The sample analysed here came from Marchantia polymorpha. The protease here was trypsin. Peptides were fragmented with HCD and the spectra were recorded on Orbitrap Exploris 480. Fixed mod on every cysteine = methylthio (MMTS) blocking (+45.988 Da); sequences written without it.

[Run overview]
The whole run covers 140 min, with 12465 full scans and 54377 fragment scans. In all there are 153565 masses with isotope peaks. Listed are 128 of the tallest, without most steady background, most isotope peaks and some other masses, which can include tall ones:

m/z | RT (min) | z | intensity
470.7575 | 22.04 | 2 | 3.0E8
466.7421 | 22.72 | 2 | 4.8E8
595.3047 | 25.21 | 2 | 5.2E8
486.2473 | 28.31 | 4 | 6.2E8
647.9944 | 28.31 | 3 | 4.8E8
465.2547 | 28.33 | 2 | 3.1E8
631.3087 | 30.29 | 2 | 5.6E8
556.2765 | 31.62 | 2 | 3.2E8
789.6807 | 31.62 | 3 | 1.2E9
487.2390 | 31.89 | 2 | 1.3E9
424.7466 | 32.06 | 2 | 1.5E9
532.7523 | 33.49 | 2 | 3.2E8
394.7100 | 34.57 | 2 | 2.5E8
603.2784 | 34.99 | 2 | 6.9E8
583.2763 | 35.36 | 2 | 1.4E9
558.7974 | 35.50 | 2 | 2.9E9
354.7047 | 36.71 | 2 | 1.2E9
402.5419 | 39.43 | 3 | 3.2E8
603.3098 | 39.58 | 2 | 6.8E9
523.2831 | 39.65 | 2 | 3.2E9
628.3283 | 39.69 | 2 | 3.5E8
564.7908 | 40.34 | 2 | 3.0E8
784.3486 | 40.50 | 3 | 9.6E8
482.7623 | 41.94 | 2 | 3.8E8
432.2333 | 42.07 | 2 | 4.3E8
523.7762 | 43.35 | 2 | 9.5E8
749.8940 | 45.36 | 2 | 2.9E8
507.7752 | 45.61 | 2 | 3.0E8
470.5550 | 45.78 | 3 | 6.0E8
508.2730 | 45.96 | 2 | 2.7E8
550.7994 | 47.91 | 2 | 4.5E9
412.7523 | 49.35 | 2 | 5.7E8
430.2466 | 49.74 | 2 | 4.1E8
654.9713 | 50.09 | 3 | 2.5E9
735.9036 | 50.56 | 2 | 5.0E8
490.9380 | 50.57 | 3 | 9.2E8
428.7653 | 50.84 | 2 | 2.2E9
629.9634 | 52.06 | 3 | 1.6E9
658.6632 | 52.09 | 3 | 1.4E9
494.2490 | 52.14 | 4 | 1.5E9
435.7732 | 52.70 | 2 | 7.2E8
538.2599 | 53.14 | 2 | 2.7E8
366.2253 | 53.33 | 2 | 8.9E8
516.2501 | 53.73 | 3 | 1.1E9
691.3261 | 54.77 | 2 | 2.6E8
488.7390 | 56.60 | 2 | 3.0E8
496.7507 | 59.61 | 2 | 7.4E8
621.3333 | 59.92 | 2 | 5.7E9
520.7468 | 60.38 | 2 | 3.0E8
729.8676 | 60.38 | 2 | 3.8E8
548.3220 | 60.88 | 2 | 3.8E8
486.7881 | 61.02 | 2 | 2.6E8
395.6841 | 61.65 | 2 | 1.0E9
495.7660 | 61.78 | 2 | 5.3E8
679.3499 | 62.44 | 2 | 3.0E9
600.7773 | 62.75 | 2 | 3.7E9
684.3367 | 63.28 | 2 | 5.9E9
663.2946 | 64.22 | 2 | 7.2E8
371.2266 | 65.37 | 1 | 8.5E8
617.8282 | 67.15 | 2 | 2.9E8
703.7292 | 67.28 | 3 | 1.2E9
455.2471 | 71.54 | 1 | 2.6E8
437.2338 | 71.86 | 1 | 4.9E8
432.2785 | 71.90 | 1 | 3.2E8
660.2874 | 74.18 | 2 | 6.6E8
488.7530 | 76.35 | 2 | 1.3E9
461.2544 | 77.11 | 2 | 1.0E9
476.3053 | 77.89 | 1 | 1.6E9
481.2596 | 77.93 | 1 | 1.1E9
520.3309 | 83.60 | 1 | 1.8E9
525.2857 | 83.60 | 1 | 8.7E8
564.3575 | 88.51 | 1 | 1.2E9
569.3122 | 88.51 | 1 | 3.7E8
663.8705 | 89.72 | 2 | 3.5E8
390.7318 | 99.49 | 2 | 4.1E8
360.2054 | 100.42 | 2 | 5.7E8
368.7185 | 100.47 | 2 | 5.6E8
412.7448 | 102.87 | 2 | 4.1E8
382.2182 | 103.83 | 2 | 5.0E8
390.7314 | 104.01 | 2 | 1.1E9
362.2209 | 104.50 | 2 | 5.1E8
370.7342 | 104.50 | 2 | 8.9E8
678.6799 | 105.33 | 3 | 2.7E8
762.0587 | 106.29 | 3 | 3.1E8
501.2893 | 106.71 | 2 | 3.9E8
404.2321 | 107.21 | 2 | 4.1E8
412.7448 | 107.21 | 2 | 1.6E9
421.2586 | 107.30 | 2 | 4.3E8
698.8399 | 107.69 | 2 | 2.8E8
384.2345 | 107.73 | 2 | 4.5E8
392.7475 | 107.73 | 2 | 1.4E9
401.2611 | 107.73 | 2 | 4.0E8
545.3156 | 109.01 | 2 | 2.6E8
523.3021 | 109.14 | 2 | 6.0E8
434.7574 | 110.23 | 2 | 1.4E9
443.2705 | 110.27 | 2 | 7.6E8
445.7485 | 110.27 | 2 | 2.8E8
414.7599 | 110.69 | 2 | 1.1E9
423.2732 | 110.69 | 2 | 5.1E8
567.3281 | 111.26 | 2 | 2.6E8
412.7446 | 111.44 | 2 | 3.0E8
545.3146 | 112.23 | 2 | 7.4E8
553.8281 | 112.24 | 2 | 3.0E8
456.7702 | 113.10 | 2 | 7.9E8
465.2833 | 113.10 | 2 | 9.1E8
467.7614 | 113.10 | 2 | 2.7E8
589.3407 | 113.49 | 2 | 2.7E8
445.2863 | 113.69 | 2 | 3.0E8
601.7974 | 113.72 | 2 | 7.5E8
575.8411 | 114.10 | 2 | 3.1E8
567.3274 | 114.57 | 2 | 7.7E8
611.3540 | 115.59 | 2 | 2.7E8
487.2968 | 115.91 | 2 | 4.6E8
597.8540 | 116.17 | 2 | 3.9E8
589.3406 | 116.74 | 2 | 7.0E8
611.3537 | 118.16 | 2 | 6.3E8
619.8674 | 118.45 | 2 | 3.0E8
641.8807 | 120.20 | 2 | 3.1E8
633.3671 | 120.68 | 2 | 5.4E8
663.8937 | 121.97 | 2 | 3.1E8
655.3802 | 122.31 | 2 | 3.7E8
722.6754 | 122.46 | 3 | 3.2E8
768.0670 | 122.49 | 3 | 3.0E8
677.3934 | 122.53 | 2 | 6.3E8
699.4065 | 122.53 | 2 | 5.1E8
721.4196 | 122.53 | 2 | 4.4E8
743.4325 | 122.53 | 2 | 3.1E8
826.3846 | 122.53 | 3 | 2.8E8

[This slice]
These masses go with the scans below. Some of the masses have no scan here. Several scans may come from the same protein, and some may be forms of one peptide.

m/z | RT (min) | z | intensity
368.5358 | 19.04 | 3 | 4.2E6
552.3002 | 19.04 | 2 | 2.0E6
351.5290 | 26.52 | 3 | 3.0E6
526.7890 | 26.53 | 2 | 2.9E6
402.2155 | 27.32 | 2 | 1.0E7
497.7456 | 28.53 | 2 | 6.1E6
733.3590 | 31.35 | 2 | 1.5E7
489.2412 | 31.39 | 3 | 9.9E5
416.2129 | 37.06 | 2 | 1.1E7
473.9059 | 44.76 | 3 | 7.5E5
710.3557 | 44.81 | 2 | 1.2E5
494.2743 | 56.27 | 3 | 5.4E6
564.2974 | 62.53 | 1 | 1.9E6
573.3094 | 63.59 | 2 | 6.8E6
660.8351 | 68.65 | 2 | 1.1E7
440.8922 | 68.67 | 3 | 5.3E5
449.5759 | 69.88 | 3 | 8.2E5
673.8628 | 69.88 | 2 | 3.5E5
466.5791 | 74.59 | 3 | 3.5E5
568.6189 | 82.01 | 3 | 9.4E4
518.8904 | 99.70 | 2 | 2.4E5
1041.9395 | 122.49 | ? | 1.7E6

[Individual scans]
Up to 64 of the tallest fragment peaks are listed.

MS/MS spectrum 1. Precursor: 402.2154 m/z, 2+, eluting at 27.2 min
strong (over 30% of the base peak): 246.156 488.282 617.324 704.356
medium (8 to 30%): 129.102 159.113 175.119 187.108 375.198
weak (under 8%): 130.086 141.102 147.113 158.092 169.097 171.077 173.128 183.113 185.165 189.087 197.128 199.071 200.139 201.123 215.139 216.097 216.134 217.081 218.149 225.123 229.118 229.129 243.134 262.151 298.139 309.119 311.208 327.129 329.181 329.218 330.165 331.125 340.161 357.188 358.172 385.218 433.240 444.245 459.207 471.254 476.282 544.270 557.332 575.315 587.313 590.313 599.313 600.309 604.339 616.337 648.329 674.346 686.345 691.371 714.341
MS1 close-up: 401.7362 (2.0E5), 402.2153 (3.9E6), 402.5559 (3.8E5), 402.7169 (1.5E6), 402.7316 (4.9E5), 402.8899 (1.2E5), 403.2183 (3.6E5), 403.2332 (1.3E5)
What it could be:
* VSELEAR - 99%
Source protein: Uncharacterized protein (AXG93_3256s1110, A0A176VM78)
What each peak is:
158.092: y1-NH3
159.113: a2
169.097: b2-H2O
175.119: y1
187.108: b2
189.087: int(SE-CO)
199.071: int(SE-H2O)
215.139: int(EL-CO)
217.081: int(SE)
225.123: int(EL-H2O)
229.129: y2-NH3
243.134: int(EL)
246.156: y2
298.139: b3-H2O
330.165: int(SEL)
357.188: y3-H2O
358.172: y3-NH3
375.198: y3
459.207: int(SELE)
471.254: y4-NH3
488.282: y4
599.313: y5-H2O
617.324: y5
686.345: y6-H2O
704.356: y6
Another precursor seems to contribute: LSQTLSR (2+), giving b2 201.123, y2 262.151, b3 329.181, y4 476.282, y5 604.339, y6 691.371

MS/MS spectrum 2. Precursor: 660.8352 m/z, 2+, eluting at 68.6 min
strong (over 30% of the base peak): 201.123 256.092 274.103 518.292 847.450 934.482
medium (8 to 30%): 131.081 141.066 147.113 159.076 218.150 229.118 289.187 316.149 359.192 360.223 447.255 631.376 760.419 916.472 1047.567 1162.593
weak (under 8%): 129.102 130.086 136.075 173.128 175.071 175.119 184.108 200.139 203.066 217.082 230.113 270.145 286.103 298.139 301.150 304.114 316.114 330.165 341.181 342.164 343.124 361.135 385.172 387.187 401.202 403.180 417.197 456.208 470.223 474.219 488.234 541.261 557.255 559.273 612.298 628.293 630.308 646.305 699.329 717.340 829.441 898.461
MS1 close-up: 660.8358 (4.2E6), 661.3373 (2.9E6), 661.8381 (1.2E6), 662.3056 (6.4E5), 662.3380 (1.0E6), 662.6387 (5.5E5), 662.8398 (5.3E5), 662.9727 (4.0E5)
What it could be:
* ASDLSSELASAAAK - 99%
Source protein: Uncharacterized protein (AXG93_3256s1110, A0A176VM78)
What each peak is:
129.102: y1-H2O
130.086: y1-NH3
131.081: a2
141.066: b2-H2O
147.113: y1
159.076: b2
175.071: int(SS)
200.139: y2-H2O
201.123: y2-NH3
203.066: int(SD)
217.082: int(SE)
218.150: y2
229.118: int(DL)
230.113: int(ASA)
256.092: b3-H2O
274.103: b3
286.103: int(SSE-H2O)
289.187: y3
298.139: int(SDL-H2O)
301.150: int(ASAA)
304.114: int(SSE)
316.149: int(SDL)
330.165: int(SEL)
359.192: a4
360.223: y4
387.187: b4
401.202: int(SELA)
403.180: int(SDLS)
417.197: int(LSSE)
447.255: y5
456.208: b5-H2O
474.219: b5
518.292: y6
631.376: y7
760.419: y8
829.441: y9-H2O
847.450: y9
916.472: y10-H2O
934.482: y10
1047.567: y11
1162.593: y12

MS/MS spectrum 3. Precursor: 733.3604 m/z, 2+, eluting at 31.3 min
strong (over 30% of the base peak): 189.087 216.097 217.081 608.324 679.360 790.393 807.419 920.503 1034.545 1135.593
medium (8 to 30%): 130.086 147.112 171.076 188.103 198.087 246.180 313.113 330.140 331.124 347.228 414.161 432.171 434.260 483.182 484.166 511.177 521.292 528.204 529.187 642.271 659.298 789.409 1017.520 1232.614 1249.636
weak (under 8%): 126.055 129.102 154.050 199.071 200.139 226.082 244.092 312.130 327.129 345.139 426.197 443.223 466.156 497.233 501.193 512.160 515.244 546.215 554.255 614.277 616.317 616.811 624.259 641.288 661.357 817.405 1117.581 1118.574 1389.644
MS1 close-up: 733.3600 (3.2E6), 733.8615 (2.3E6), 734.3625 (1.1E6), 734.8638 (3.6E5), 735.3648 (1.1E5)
What it could be:
* SENTNLQASSSTVK - 99%
Source protein: Uncharacterized protein (AXG93_3256s1110, A0A176VM78)
What each peak is:
129.102: y1-H2O
130.086: y1-NH3
147.112: y1
188.103: int(NT-CO)
189.087: a2
198.087: int(NT-H2O)
199.071: b2-H2O
216.097: int(NT)
217.081: b2
226.082: int(EN-H2O)
244.092: int(EN)
246.180: y2
312.130: int(NTN-H2O)
313.113: b3-H2O
327.129: int(ENT-H2O)
330.140: int(NTN)
331.124: b3
345.139: int(ENT)
347.228: y3
414.161: b4-H2O
432.171: b4
434.260: y4
443.223: int(NTNL)
521.292: y5
528.204: b5-H2O
529.187: b5-NH3
546.215: b5
608.324: y6
616.317: y12-H2O²⁺
616.811: y12-NH3²⁺
641.288: b6-H2O
642.271: b6-NH3
659.298: b6
679.360: y7
789.409: y8-H2O
790.393: y8-NH3
807.419: y8
920.503: y9
1017.520: y10-NH3
1034.545: y10
1117.581: y11-H2O
1118.574: y11-NH3
1135.593: y11
1232.614: y12-NH3
1249.636: y12

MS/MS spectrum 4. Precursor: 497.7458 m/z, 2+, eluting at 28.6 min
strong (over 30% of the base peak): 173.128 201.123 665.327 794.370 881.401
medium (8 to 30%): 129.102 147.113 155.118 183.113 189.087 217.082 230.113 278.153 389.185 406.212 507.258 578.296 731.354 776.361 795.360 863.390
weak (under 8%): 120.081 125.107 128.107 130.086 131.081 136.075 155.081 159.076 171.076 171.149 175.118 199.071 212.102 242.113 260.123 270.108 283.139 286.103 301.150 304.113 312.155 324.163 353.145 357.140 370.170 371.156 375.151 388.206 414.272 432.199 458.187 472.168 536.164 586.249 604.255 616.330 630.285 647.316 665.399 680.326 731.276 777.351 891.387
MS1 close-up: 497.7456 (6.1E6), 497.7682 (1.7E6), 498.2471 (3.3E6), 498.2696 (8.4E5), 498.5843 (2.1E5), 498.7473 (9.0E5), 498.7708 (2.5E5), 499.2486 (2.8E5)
What it could be:
* LSESATQMK - 99%
Source protein: Uncharacterized protein (AXG93_3256s1110, A0A176VM78)
What each peak is:
129.102: y1-H2O
130.086: y1-NH3
131.081: int(SA-CO)
147.113: y1
159.076: int(SA)
173.128: a2
183.113: b2-H2O
189.087: int(SE-CO)
199.071: int(SE-H2O)
201.123: b2
212.102: int(TQ-H2O)
217.082: int(SE)
230.113: int(TQ)
242.113: int(SAT-H2O)
260.123: int(SAT)
278.153: y2
283.139: int(ATQ-H2O)
286.103: int(SES-H2O)
301.150: int(ATQ)
304.113: int(SES)
312.155: b3-H2O
324.163: y6-H2O²⁺
375.151: int(SESA)
389.185: y3-NH3
406.212: y3
432.199: y8-H2O²⁺
507.258: y4
578.296: y5
647.316: y6-H2O
665.327: y6
776.361: y7-H2O
794.370: y7
863.390: y8-H2O
881.401: y8

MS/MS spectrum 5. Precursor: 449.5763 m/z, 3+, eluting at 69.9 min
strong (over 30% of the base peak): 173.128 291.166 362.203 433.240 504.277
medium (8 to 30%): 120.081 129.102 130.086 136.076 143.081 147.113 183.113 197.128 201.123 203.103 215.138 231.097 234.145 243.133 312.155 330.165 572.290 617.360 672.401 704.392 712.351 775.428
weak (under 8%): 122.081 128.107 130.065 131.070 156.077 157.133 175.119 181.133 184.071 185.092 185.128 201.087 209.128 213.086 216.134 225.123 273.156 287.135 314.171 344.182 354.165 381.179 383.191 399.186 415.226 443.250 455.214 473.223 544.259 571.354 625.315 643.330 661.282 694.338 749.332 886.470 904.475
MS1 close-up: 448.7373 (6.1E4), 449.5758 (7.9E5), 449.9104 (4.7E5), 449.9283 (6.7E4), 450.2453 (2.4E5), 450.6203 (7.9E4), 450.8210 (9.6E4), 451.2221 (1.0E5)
What it could be:
* VTELEASLAAAGSK - 99%
Source protein: Uncharacterized protein (AXG93_3256s1110, A0A176VM78)
What each peak is:
129.102: y1-H2O
130.086: y1-NH3
143.081: int(AA)
147.113: y1
157.133: int(LA-CO)
173.128: a2
183.113: b2-H2O
185.128: int(LA)
201.087: int(EA)
201.123: b2
203.103: int(TE-CO)
213.086: int(TE-H2O)
215.138: int(EL-CO)
216.134: y2-H2O
225.123: int(EL-H2O)
231.097: int(TE)
234.145: y2
243.133: int(EL)
273.156: y3-H2O
287.135: int(AAGS)
291.166: y3
312.155: b3-H2O
314.171: int(LEA)
330.165: b3
344.182: y8-NH3²⁺
362.203: y4
415.226: y5-H2O
433.240: y5
443.250: b4
473.223: int(TELE)
504.277: y6
572.290: b5
617.360: y7
625.315: b6-H2O
643.330: b6
704.392: y8
712.351: b7-H2O
775.428: y9
904.475: y10

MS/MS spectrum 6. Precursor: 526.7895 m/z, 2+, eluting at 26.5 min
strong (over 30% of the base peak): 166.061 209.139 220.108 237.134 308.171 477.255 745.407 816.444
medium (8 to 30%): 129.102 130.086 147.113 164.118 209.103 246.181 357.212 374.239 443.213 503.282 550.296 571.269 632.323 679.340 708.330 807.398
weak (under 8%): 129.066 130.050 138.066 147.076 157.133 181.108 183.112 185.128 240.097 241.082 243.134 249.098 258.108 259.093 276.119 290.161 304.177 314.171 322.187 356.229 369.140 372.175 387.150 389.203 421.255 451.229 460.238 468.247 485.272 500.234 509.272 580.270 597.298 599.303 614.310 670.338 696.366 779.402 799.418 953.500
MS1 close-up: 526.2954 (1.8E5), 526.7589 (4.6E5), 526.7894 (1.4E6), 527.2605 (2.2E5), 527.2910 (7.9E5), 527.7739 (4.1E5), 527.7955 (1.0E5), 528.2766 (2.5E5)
What it could be:
* VHALEEQVK - 99%
Source protein: Uncharacterized protein (AXG93_3256s1110, A0A176VM78)
What each peak is:
129.102: y1-H2O
130.086: y1-NH3
147.113: y1
157.133: int(AL-CO)
181.108: int(HA-CO)
185.128: int(AL)
209.103: int(HA)
209.139: a2
237.134: b2
240.097: int(EQ-H2O)
241.082: int(EE-H2O)
243.134: int(LE)
246.181: y2
258.108: int(EQ)
259.093: int(EE)
290.161: b3-H2O
308.171: b3
314.171: int(ALE)
322.187: int(HAL)
356.229: y3-H2O
357.212: y3-NH3
369.140: int(EEQ-H2O)
372.175: int(LEE)
374.239: y3
387.150: int(EEQ)
421.255: b4
443.213: int(ALEE)
451.229: int(HALE)
468.247: y8-H2O²⁺
477.255: y8²⁺
485.272: y4-H2O
500.234: int(LEEQ)
503.282: y4
550.296: b5
614.310: y5-H2O
632.323: y5
679.340: b6
745.407: y6
779.402: a7
799.418: y7-NH3
807.398: b7
816.444: y7
953.500: y8

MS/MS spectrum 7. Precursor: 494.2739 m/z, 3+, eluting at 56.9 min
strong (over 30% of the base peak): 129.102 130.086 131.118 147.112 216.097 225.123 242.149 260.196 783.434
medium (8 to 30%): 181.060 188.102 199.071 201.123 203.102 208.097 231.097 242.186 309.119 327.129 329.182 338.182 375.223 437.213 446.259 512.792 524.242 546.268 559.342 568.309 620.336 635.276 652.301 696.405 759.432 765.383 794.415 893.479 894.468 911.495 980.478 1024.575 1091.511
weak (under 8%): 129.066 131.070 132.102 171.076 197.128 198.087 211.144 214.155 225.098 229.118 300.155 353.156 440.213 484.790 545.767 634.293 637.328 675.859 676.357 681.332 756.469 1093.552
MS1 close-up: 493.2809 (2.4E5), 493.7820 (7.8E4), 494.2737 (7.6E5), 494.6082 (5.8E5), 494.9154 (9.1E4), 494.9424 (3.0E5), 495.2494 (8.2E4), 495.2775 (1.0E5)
What it could be:
* LQSQIQSHIADLK - 99%
Source protein: Uncharacterized protein (AXG93_3256s1110, A0A176VM78)
What each peak is:
129.102: y1-H2O
130.086: y1-NH3
147.112: y1
188.102: int(QS-CO)
198.087: int(QS-H2O)
201.123: int(DL-CO)
214.155: a2
216.097: int(QS)
225.098: int(SH)
225.123: b2-NH3
229.118: int(DL)
242.149: b2
242.186: y2-H2O
260.196: y2
300.155: int(IAD)
329.182: b3
338.182: int(SHI)
353.156: int(QSH)
375.223: y3
437.213: int(HIAD)
440.213: b4-NH3
446.259: y4
512.792: y9²⁺
559.342: y5
568.309: y10-NH3²⁺
620.336: y11²⁺
675.859: y12-NH3²⁺
676.357: y12-NH3²⁺ isotope
696.405: y6
783.434: y7
893.479: y8-H2O
894.468: y8-NH3
911.495: y8
1024.575: y9

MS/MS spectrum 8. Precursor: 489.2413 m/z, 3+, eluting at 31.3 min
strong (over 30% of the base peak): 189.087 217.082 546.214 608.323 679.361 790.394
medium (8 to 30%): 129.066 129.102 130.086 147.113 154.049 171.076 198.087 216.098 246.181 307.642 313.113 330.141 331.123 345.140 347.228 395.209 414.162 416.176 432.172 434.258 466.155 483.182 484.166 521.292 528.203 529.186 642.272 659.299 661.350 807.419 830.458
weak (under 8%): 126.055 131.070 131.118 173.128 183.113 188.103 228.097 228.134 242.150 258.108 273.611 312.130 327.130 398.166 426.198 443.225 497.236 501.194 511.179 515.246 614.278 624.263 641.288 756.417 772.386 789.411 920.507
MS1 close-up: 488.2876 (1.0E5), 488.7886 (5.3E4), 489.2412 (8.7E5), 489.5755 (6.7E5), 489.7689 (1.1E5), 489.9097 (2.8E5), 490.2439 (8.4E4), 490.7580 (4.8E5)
The same neutral mass as scan 3, in a different charge state and at about the same time. Shared peaks include scan 3's y2, y3, y4, y5, y6, y7, y8 and y9.
What it could be:
* SENTNLQASSSTVK - 99%
Source protein: Uncharacterized protein (AXG93_3256s1110, A0A176VM78)
What each peak is:
129.102: y1-H2O
130.086: y1-NH3
147.113: y1
188.103: int(NT-CO)
189.087: a2
198.087: int(NT-H2O)
216.098: int(NT)
217.082: b2
228.134: int(NL)
242.150: int(LQ)
246.181: y2
312.130: int(NTN-H2O)
313.113: b3-H2O
327.130: int(ENT-H2O)
330.141: int(NTN)
331.123: b3
345.140: int(ENT)
347.228: y3
395.209: y8-H2O²⁺
414.162: b4-H2O
432.172: b4
434.258: y4
443.225: int(NTNL)
521.292: y5
528.203: b5-H2O
529.186: b5-NH3
546.214: b5
608.323: y6
641.288: b6-H2O
642.272: b6-NH3
659.299: b6
661.350: y7-H2O
679.361: y7
789.411: y8-H2O
790.394: y8-NH3
807.419: y8
920.507: y9

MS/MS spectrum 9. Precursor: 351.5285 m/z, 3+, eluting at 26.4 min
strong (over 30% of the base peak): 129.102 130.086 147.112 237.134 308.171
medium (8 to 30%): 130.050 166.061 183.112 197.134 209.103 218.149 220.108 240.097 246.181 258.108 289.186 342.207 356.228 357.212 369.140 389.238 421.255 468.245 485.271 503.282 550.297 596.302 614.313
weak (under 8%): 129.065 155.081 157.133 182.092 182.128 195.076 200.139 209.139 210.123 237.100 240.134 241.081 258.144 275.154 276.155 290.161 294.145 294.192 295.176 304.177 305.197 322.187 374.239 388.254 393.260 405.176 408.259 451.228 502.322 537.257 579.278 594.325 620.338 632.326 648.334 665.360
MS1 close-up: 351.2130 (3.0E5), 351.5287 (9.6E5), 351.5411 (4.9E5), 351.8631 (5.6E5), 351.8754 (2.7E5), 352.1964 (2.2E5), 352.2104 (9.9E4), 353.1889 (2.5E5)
Same neutral mass as scan 6, at another charge and at about the same time. Shared peaks include that scan's b3, b4, b5, y1, y2, y3, y4 and y5.
What it could be:
* VHALEEQVK - 99%
Source protein: Uncharacterized protein (AXG93_3256s1110, A0A176VM78)
What each peak is:
129.102: y1-H2O
130.086: y1-NH3
147.112: y1
209.103: int(HA)
209.139: a2
237.134: b2
240.097: int(EQ-H2O)
246.181: y2
258.108: int(EQ)
290.161: b3-H2O
308.171: b3
322.187: int(HAL)
356.228: y3-H2O
357.212: y3-NH3
374.239: y3
393.260: a4
421.255: b4
451.228: int(HALE)
485.271: y4-H2O
503.282: y4
550.297: b5
614.313: y5-H2O
632.326: y5

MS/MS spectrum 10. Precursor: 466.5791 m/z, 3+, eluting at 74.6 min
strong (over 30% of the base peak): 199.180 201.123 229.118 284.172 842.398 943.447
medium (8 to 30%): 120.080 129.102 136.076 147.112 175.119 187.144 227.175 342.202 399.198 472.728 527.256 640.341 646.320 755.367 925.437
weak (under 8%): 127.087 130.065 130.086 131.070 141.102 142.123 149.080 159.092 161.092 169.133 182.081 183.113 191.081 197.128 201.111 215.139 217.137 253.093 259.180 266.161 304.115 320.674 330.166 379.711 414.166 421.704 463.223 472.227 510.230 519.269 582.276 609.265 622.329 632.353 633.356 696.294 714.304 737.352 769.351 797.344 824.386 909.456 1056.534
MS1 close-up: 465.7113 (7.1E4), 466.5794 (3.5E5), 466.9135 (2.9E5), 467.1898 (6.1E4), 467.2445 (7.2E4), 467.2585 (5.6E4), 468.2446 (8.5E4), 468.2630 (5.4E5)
What it could be:
* LLDLTSDLQDHK - 99%
Source protein: Uncharacterized protein (AXG93_3256s1110, A0A176VM78)
What each peak is:
129.102: y1-H2O
130.086: y1-NH3
147.112: y1
187.144: int(LT-CO)
197.128: int(LT-H2O)
199.180: a2
201.123: int(LD-CO)
215.139: int(LT)
227.175: b2
229.118: int(LD)
253.093: int(DH)
266.161: y2-H2O
284.172: y2
304.115: int(TSD)
320.674: y5²⁺
330.166: int(DLT)
342.202: b3
399.198: y3
421.704: y7²⁺
463.223: y8-H2O²⁺
472.227: y8²⁺
472.728: y8²⁺ isotope
510.230: y4-NH3
527.256: y4
622.329: y5-H2O
640.341: y5
737.352: y6-H2O
755.367: y6
824.386: y7-H2O
842.398: y7
925.437: y8-H2O
943.447: y8
1056.534: y9

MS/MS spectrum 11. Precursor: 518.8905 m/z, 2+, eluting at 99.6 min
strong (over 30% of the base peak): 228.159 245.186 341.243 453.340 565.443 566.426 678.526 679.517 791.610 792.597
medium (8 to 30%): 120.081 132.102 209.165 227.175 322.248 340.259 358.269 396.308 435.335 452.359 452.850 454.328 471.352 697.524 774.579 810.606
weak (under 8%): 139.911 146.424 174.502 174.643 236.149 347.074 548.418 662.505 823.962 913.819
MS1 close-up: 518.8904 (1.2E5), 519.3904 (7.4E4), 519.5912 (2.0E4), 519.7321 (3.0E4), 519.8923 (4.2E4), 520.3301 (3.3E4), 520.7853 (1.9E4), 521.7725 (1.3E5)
What it could be:
* LLLLLLLLI - 45%
* IILLLIIII - 10%
* ILLLIIIII - 10%
* LLLIIIIII - 10%
Leucine and isoleucine cannot be told apart here.
Source protein: Uncharacterized protein (AXG93_3256s1110, A0A176VM78), if the peptide is right
What each peak is under the best match:
132.102: y1
209.165: b2-H2O
227.175: b2
245.186: y2
322.248: b3-H2O
340.259: b3
358.269: y3
435.335: b4-H2O
453.340: b4
471.352: y4
548.418: b5-H2O
566.426: b5
679.517: b6
697.524: y6
774.579: b7-H2O
792.597: b7
810.606: y7

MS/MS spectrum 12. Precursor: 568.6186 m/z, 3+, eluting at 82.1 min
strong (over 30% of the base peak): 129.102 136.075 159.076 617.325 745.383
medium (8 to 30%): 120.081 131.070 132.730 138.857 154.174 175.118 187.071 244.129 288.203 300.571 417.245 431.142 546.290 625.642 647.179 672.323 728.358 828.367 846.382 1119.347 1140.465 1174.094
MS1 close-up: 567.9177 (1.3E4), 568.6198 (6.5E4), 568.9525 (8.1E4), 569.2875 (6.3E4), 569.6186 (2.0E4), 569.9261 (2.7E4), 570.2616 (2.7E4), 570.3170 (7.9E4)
What it could be:
* DAEDKISSLQAELER - 99%
Source protein: Uncharacterized protein (AXG93_3256s1110, A0A176VM78)
What each peak is:
159.076: a2
175.118: y1
187.071: b2
244.129: int(DK)
417.245: y3
431.142: b4
546.290: y4
617.325: y5
672.323: b6
728.358: y6-NH3
745.383: y6
828.367: b8-H2O
846.382: b8

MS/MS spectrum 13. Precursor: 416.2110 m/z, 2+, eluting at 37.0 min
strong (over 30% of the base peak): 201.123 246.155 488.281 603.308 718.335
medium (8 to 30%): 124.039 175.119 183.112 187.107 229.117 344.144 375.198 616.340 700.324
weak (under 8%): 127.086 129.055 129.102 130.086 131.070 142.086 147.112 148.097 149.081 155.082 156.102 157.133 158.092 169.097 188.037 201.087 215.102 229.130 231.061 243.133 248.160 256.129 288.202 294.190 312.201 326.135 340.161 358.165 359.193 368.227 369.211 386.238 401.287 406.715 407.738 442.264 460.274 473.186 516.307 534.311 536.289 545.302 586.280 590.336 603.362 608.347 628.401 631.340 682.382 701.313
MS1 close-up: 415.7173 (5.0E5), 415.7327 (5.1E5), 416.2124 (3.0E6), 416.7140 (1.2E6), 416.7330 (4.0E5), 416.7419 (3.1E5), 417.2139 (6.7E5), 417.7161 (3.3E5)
What it could be:
* LDDLEAR - 90%
Source protein: Uncharacterized protein (AXG93_3256s1110, A0A176VM78)
What each peak is:
158.092: y1-NH3
175.119: y1
201.087: int(EA)
201.123: a2
229.117: b2
229.130: y2-NH3
231.061: int(DD)
243.133: int(LE)
246.155: y2
326.135: b3-H2O
344.144: b3
375.198: y3
473.186: int(DDLE)
488.281: y4
603.308: y5
700.324: y6-H2O
701.313: y6-NH3
718.335: y6

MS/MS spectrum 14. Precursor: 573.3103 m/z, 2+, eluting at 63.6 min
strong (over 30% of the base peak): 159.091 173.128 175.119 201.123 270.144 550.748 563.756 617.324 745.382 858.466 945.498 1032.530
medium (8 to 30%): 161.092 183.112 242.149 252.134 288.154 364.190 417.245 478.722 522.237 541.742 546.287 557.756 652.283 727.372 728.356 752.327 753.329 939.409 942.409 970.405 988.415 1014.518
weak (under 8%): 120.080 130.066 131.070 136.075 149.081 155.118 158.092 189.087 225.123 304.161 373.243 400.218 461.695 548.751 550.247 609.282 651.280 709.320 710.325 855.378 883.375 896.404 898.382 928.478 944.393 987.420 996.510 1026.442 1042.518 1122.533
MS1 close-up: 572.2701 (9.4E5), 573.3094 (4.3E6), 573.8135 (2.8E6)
Compared with scan 12, the neutral mass is about 558.23 Da lighter. The peaks in common include scan 12's y1, y3, y4, y5 and y6. Shifted by that mass: that scan's b8 to 288.154 (b3 here).
What it could be:
* ISSLQAELER - 99%
Source protein: Uncharacterized protein (AXG93_3256s1110, A0A176VM78)
What each peak is:
158.092: y1-NH3
173.128: a2
175.119: y1
183.112: b2-H2O
201.123: b2
242.149: int(LQ)
270.144: b3-H2O
288.154: b3
304.161: y2
364.190: y6-H2O²⁺
400.218: y3-NH3
417.245: y3
546.287: y4
617.324: y5
727.372: y6-H2O
728.356: y6-NH3
745.382: y6
858.466: y7
928.478: y8-NH3
945.498: y8
1014.518: y9-H2O
1032.530: y9

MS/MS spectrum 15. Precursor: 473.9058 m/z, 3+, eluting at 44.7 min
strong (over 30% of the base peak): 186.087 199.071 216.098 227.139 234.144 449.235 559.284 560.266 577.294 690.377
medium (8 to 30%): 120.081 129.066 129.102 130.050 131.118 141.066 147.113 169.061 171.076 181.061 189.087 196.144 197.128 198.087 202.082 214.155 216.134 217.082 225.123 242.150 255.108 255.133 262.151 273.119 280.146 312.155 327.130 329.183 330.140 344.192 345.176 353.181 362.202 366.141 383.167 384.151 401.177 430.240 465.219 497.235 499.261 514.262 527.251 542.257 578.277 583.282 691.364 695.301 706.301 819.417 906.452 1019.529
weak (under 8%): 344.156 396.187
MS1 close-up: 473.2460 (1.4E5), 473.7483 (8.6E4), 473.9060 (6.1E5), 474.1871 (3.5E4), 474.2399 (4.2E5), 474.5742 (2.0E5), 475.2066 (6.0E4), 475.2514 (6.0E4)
What it could be:
* ANSQLSELQSQSK - 99%
Source protein: Uncharacterized protein (AXG93_3256s1110, A0A176VM78)
What each peak is:
129.102: y1-H2O
147.113: y1
169.061: b2-NH3
186.087: b2
189.087: int(SE-CO)
198.087: int(SQ-H2O)
199.071: int(SE-H2O)
202.082: int(NS)
214.155: int(QL-CO)
216.098: int(SQ)
216.134: y2-H2O
217.082: int(SE)
225.123: y4²⁺
234.144: y2
242.150: int(QL)
255.108: b3-H2O
273.119: b3
280.146: y5-H2O²⁺
329.183: int(SQL)
330.140: int(NSQ)
344.156: int(QSQ)
344.192: y3-H2O
345.176: y3-NH3
362.202: y3
383.167: b4-H2O
384.151: b4-NH3
401.177: b4
449.235: y4
497.235: b5-NH3
514.262: b5
559.284: y5-H2O
560.266: y5-NH3
577.294: y5
583.282: b6-H2O
690.377: y6
819.417: y7
906.452: y8
1019.529: y9

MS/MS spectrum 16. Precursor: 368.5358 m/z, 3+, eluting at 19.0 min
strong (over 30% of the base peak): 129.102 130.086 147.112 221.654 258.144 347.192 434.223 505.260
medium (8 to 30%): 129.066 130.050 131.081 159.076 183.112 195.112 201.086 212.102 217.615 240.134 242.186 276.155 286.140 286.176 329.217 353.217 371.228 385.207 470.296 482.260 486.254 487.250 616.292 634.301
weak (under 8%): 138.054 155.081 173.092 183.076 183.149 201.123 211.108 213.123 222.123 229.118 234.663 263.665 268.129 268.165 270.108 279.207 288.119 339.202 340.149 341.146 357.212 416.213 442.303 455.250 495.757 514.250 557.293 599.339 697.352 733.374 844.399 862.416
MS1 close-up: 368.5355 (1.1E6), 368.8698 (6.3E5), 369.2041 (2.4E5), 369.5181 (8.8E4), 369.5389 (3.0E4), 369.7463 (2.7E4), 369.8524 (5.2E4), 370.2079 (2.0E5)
What it could be:
* LKEVEASAEK - 99%
Source protein: Uncharacterized protein (AXG93_3256s1110, A0A176VM78)
What each peak is:
129.102: y1-H2O
130.086: y1-NH3
131.081: int(AS-CO)
147.112: y1
159.076: int(AS)
173.092: int(EA-CO)
183.076: int(EA-H2O)
201.086: int(EA)
201.123: int(EV-CO)
211.108: int(EV-H2O)
217.615: y4²⁺
229.118: int(EV)
242.186: b2
258.144: y2-H2O
270.108: int(EAS-H2O)
276.155: y2
288.119: int(EAS)
339.202: int(KEV-H2O)
347.192: y3
353.217: b3-H2O
357.212: int(KEV)
371.228: b3
416.213: y4-H2O
434.223: y4
442.303: a4
470.296: b4
486.254: int(KEVE)
487.250: y5-H2O
495.757: y9²⁺
505.260: y5
599.339: b5
616.292: y6-H2O
634.301: y6
733.374: y7
844.399: y8-H2O
862.416: y8

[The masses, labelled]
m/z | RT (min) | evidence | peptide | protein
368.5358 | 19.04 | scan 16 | LKEVEASAEK | Uncharacterized protein (A0A176VM78)
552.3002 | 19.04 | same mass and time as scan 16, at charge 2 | LKEVEASAEK | Uncharacterized protein (A0A176VM78)
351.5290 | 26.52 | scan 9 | VHALEEQVK | Uncharacterized protein (A0A176VM78)
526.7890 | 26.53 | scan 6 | VHALEEQVK | Uncharacterized protein (A0A176VM78)
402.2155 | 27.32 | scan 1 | VSELEAR | Uncharacterized protein (A0A176VM78)
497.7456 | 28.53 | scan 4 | LSESATQMK | Uncharacterized protein (A0A176VM78)
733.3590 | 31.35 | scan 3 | SENTNLQASSSTVK | Uncharacterized protein (A0A176VM78)
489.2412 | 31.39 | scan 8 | SENTNLQASSSTVK | Uncharacterized protein (A0A176VM78)
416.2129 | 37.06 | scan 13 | LDDLEAR | Uncharacterized protein (A0A176VM78)
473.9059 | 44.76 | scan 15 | ANSQLSELQSQSK | Uncharacterized protein (A0A176VM78)
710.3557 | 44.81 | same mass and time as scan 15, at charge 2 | ANSQLSELQSQSK | Uncharacterized protein (A0A176VM78)
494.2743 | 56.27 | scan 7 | LQSQIQSHIADLK | Uncharacterized protein (A0A176VM78)
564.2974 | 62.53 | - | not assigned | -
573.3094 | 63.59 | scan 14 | ISSLQAELER | Uncharacterized protein (A0A176VM78)
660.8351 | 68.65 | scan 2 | ASDLSSELASAAAK | Uncharacterized protein (A0A176VM78)
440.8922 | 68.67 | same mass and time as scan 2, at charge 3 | ASDLSSELASAAAK | Uncharacterized protein (A0A176VM78)
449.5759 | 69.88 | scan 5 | VTELEASLAAAGSK | Uncharacterized protein (A0A176VM78)
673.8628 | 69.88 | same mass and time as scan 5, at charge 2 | VTELEASLAAAGSK | Uncharacterized protein (A0A176VM78)
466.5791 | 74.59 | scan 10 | LLDLTSDLQDHK | Uncharacterized protein (A0A176VM78)
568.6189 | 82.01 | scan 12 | DAEDKISSLQAELER | Uncharacterized protein (A0A176VM78)
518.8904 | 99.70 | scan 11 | LLLLLLLLI (only a guess) | Uncharacterized protein (A0A176VM78), if the peptide is right
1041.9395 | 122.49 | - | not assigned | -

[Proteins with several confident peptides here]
- Scans 1, 2, 3, 4, 5, 6, 7, 8, 9, 10, 12, 13, 14, 15 and 16: 13 peptides of Uncharacterized protein (AXG93_3256s1110, A0A176VM78). These scans cover residues 273-281, 308-319, 336-342, 364-386, 397-410, 412-426, 494-507, 540-555, 561-573 and 586-599 of its 1312 residues. Scan 11 may belong here too.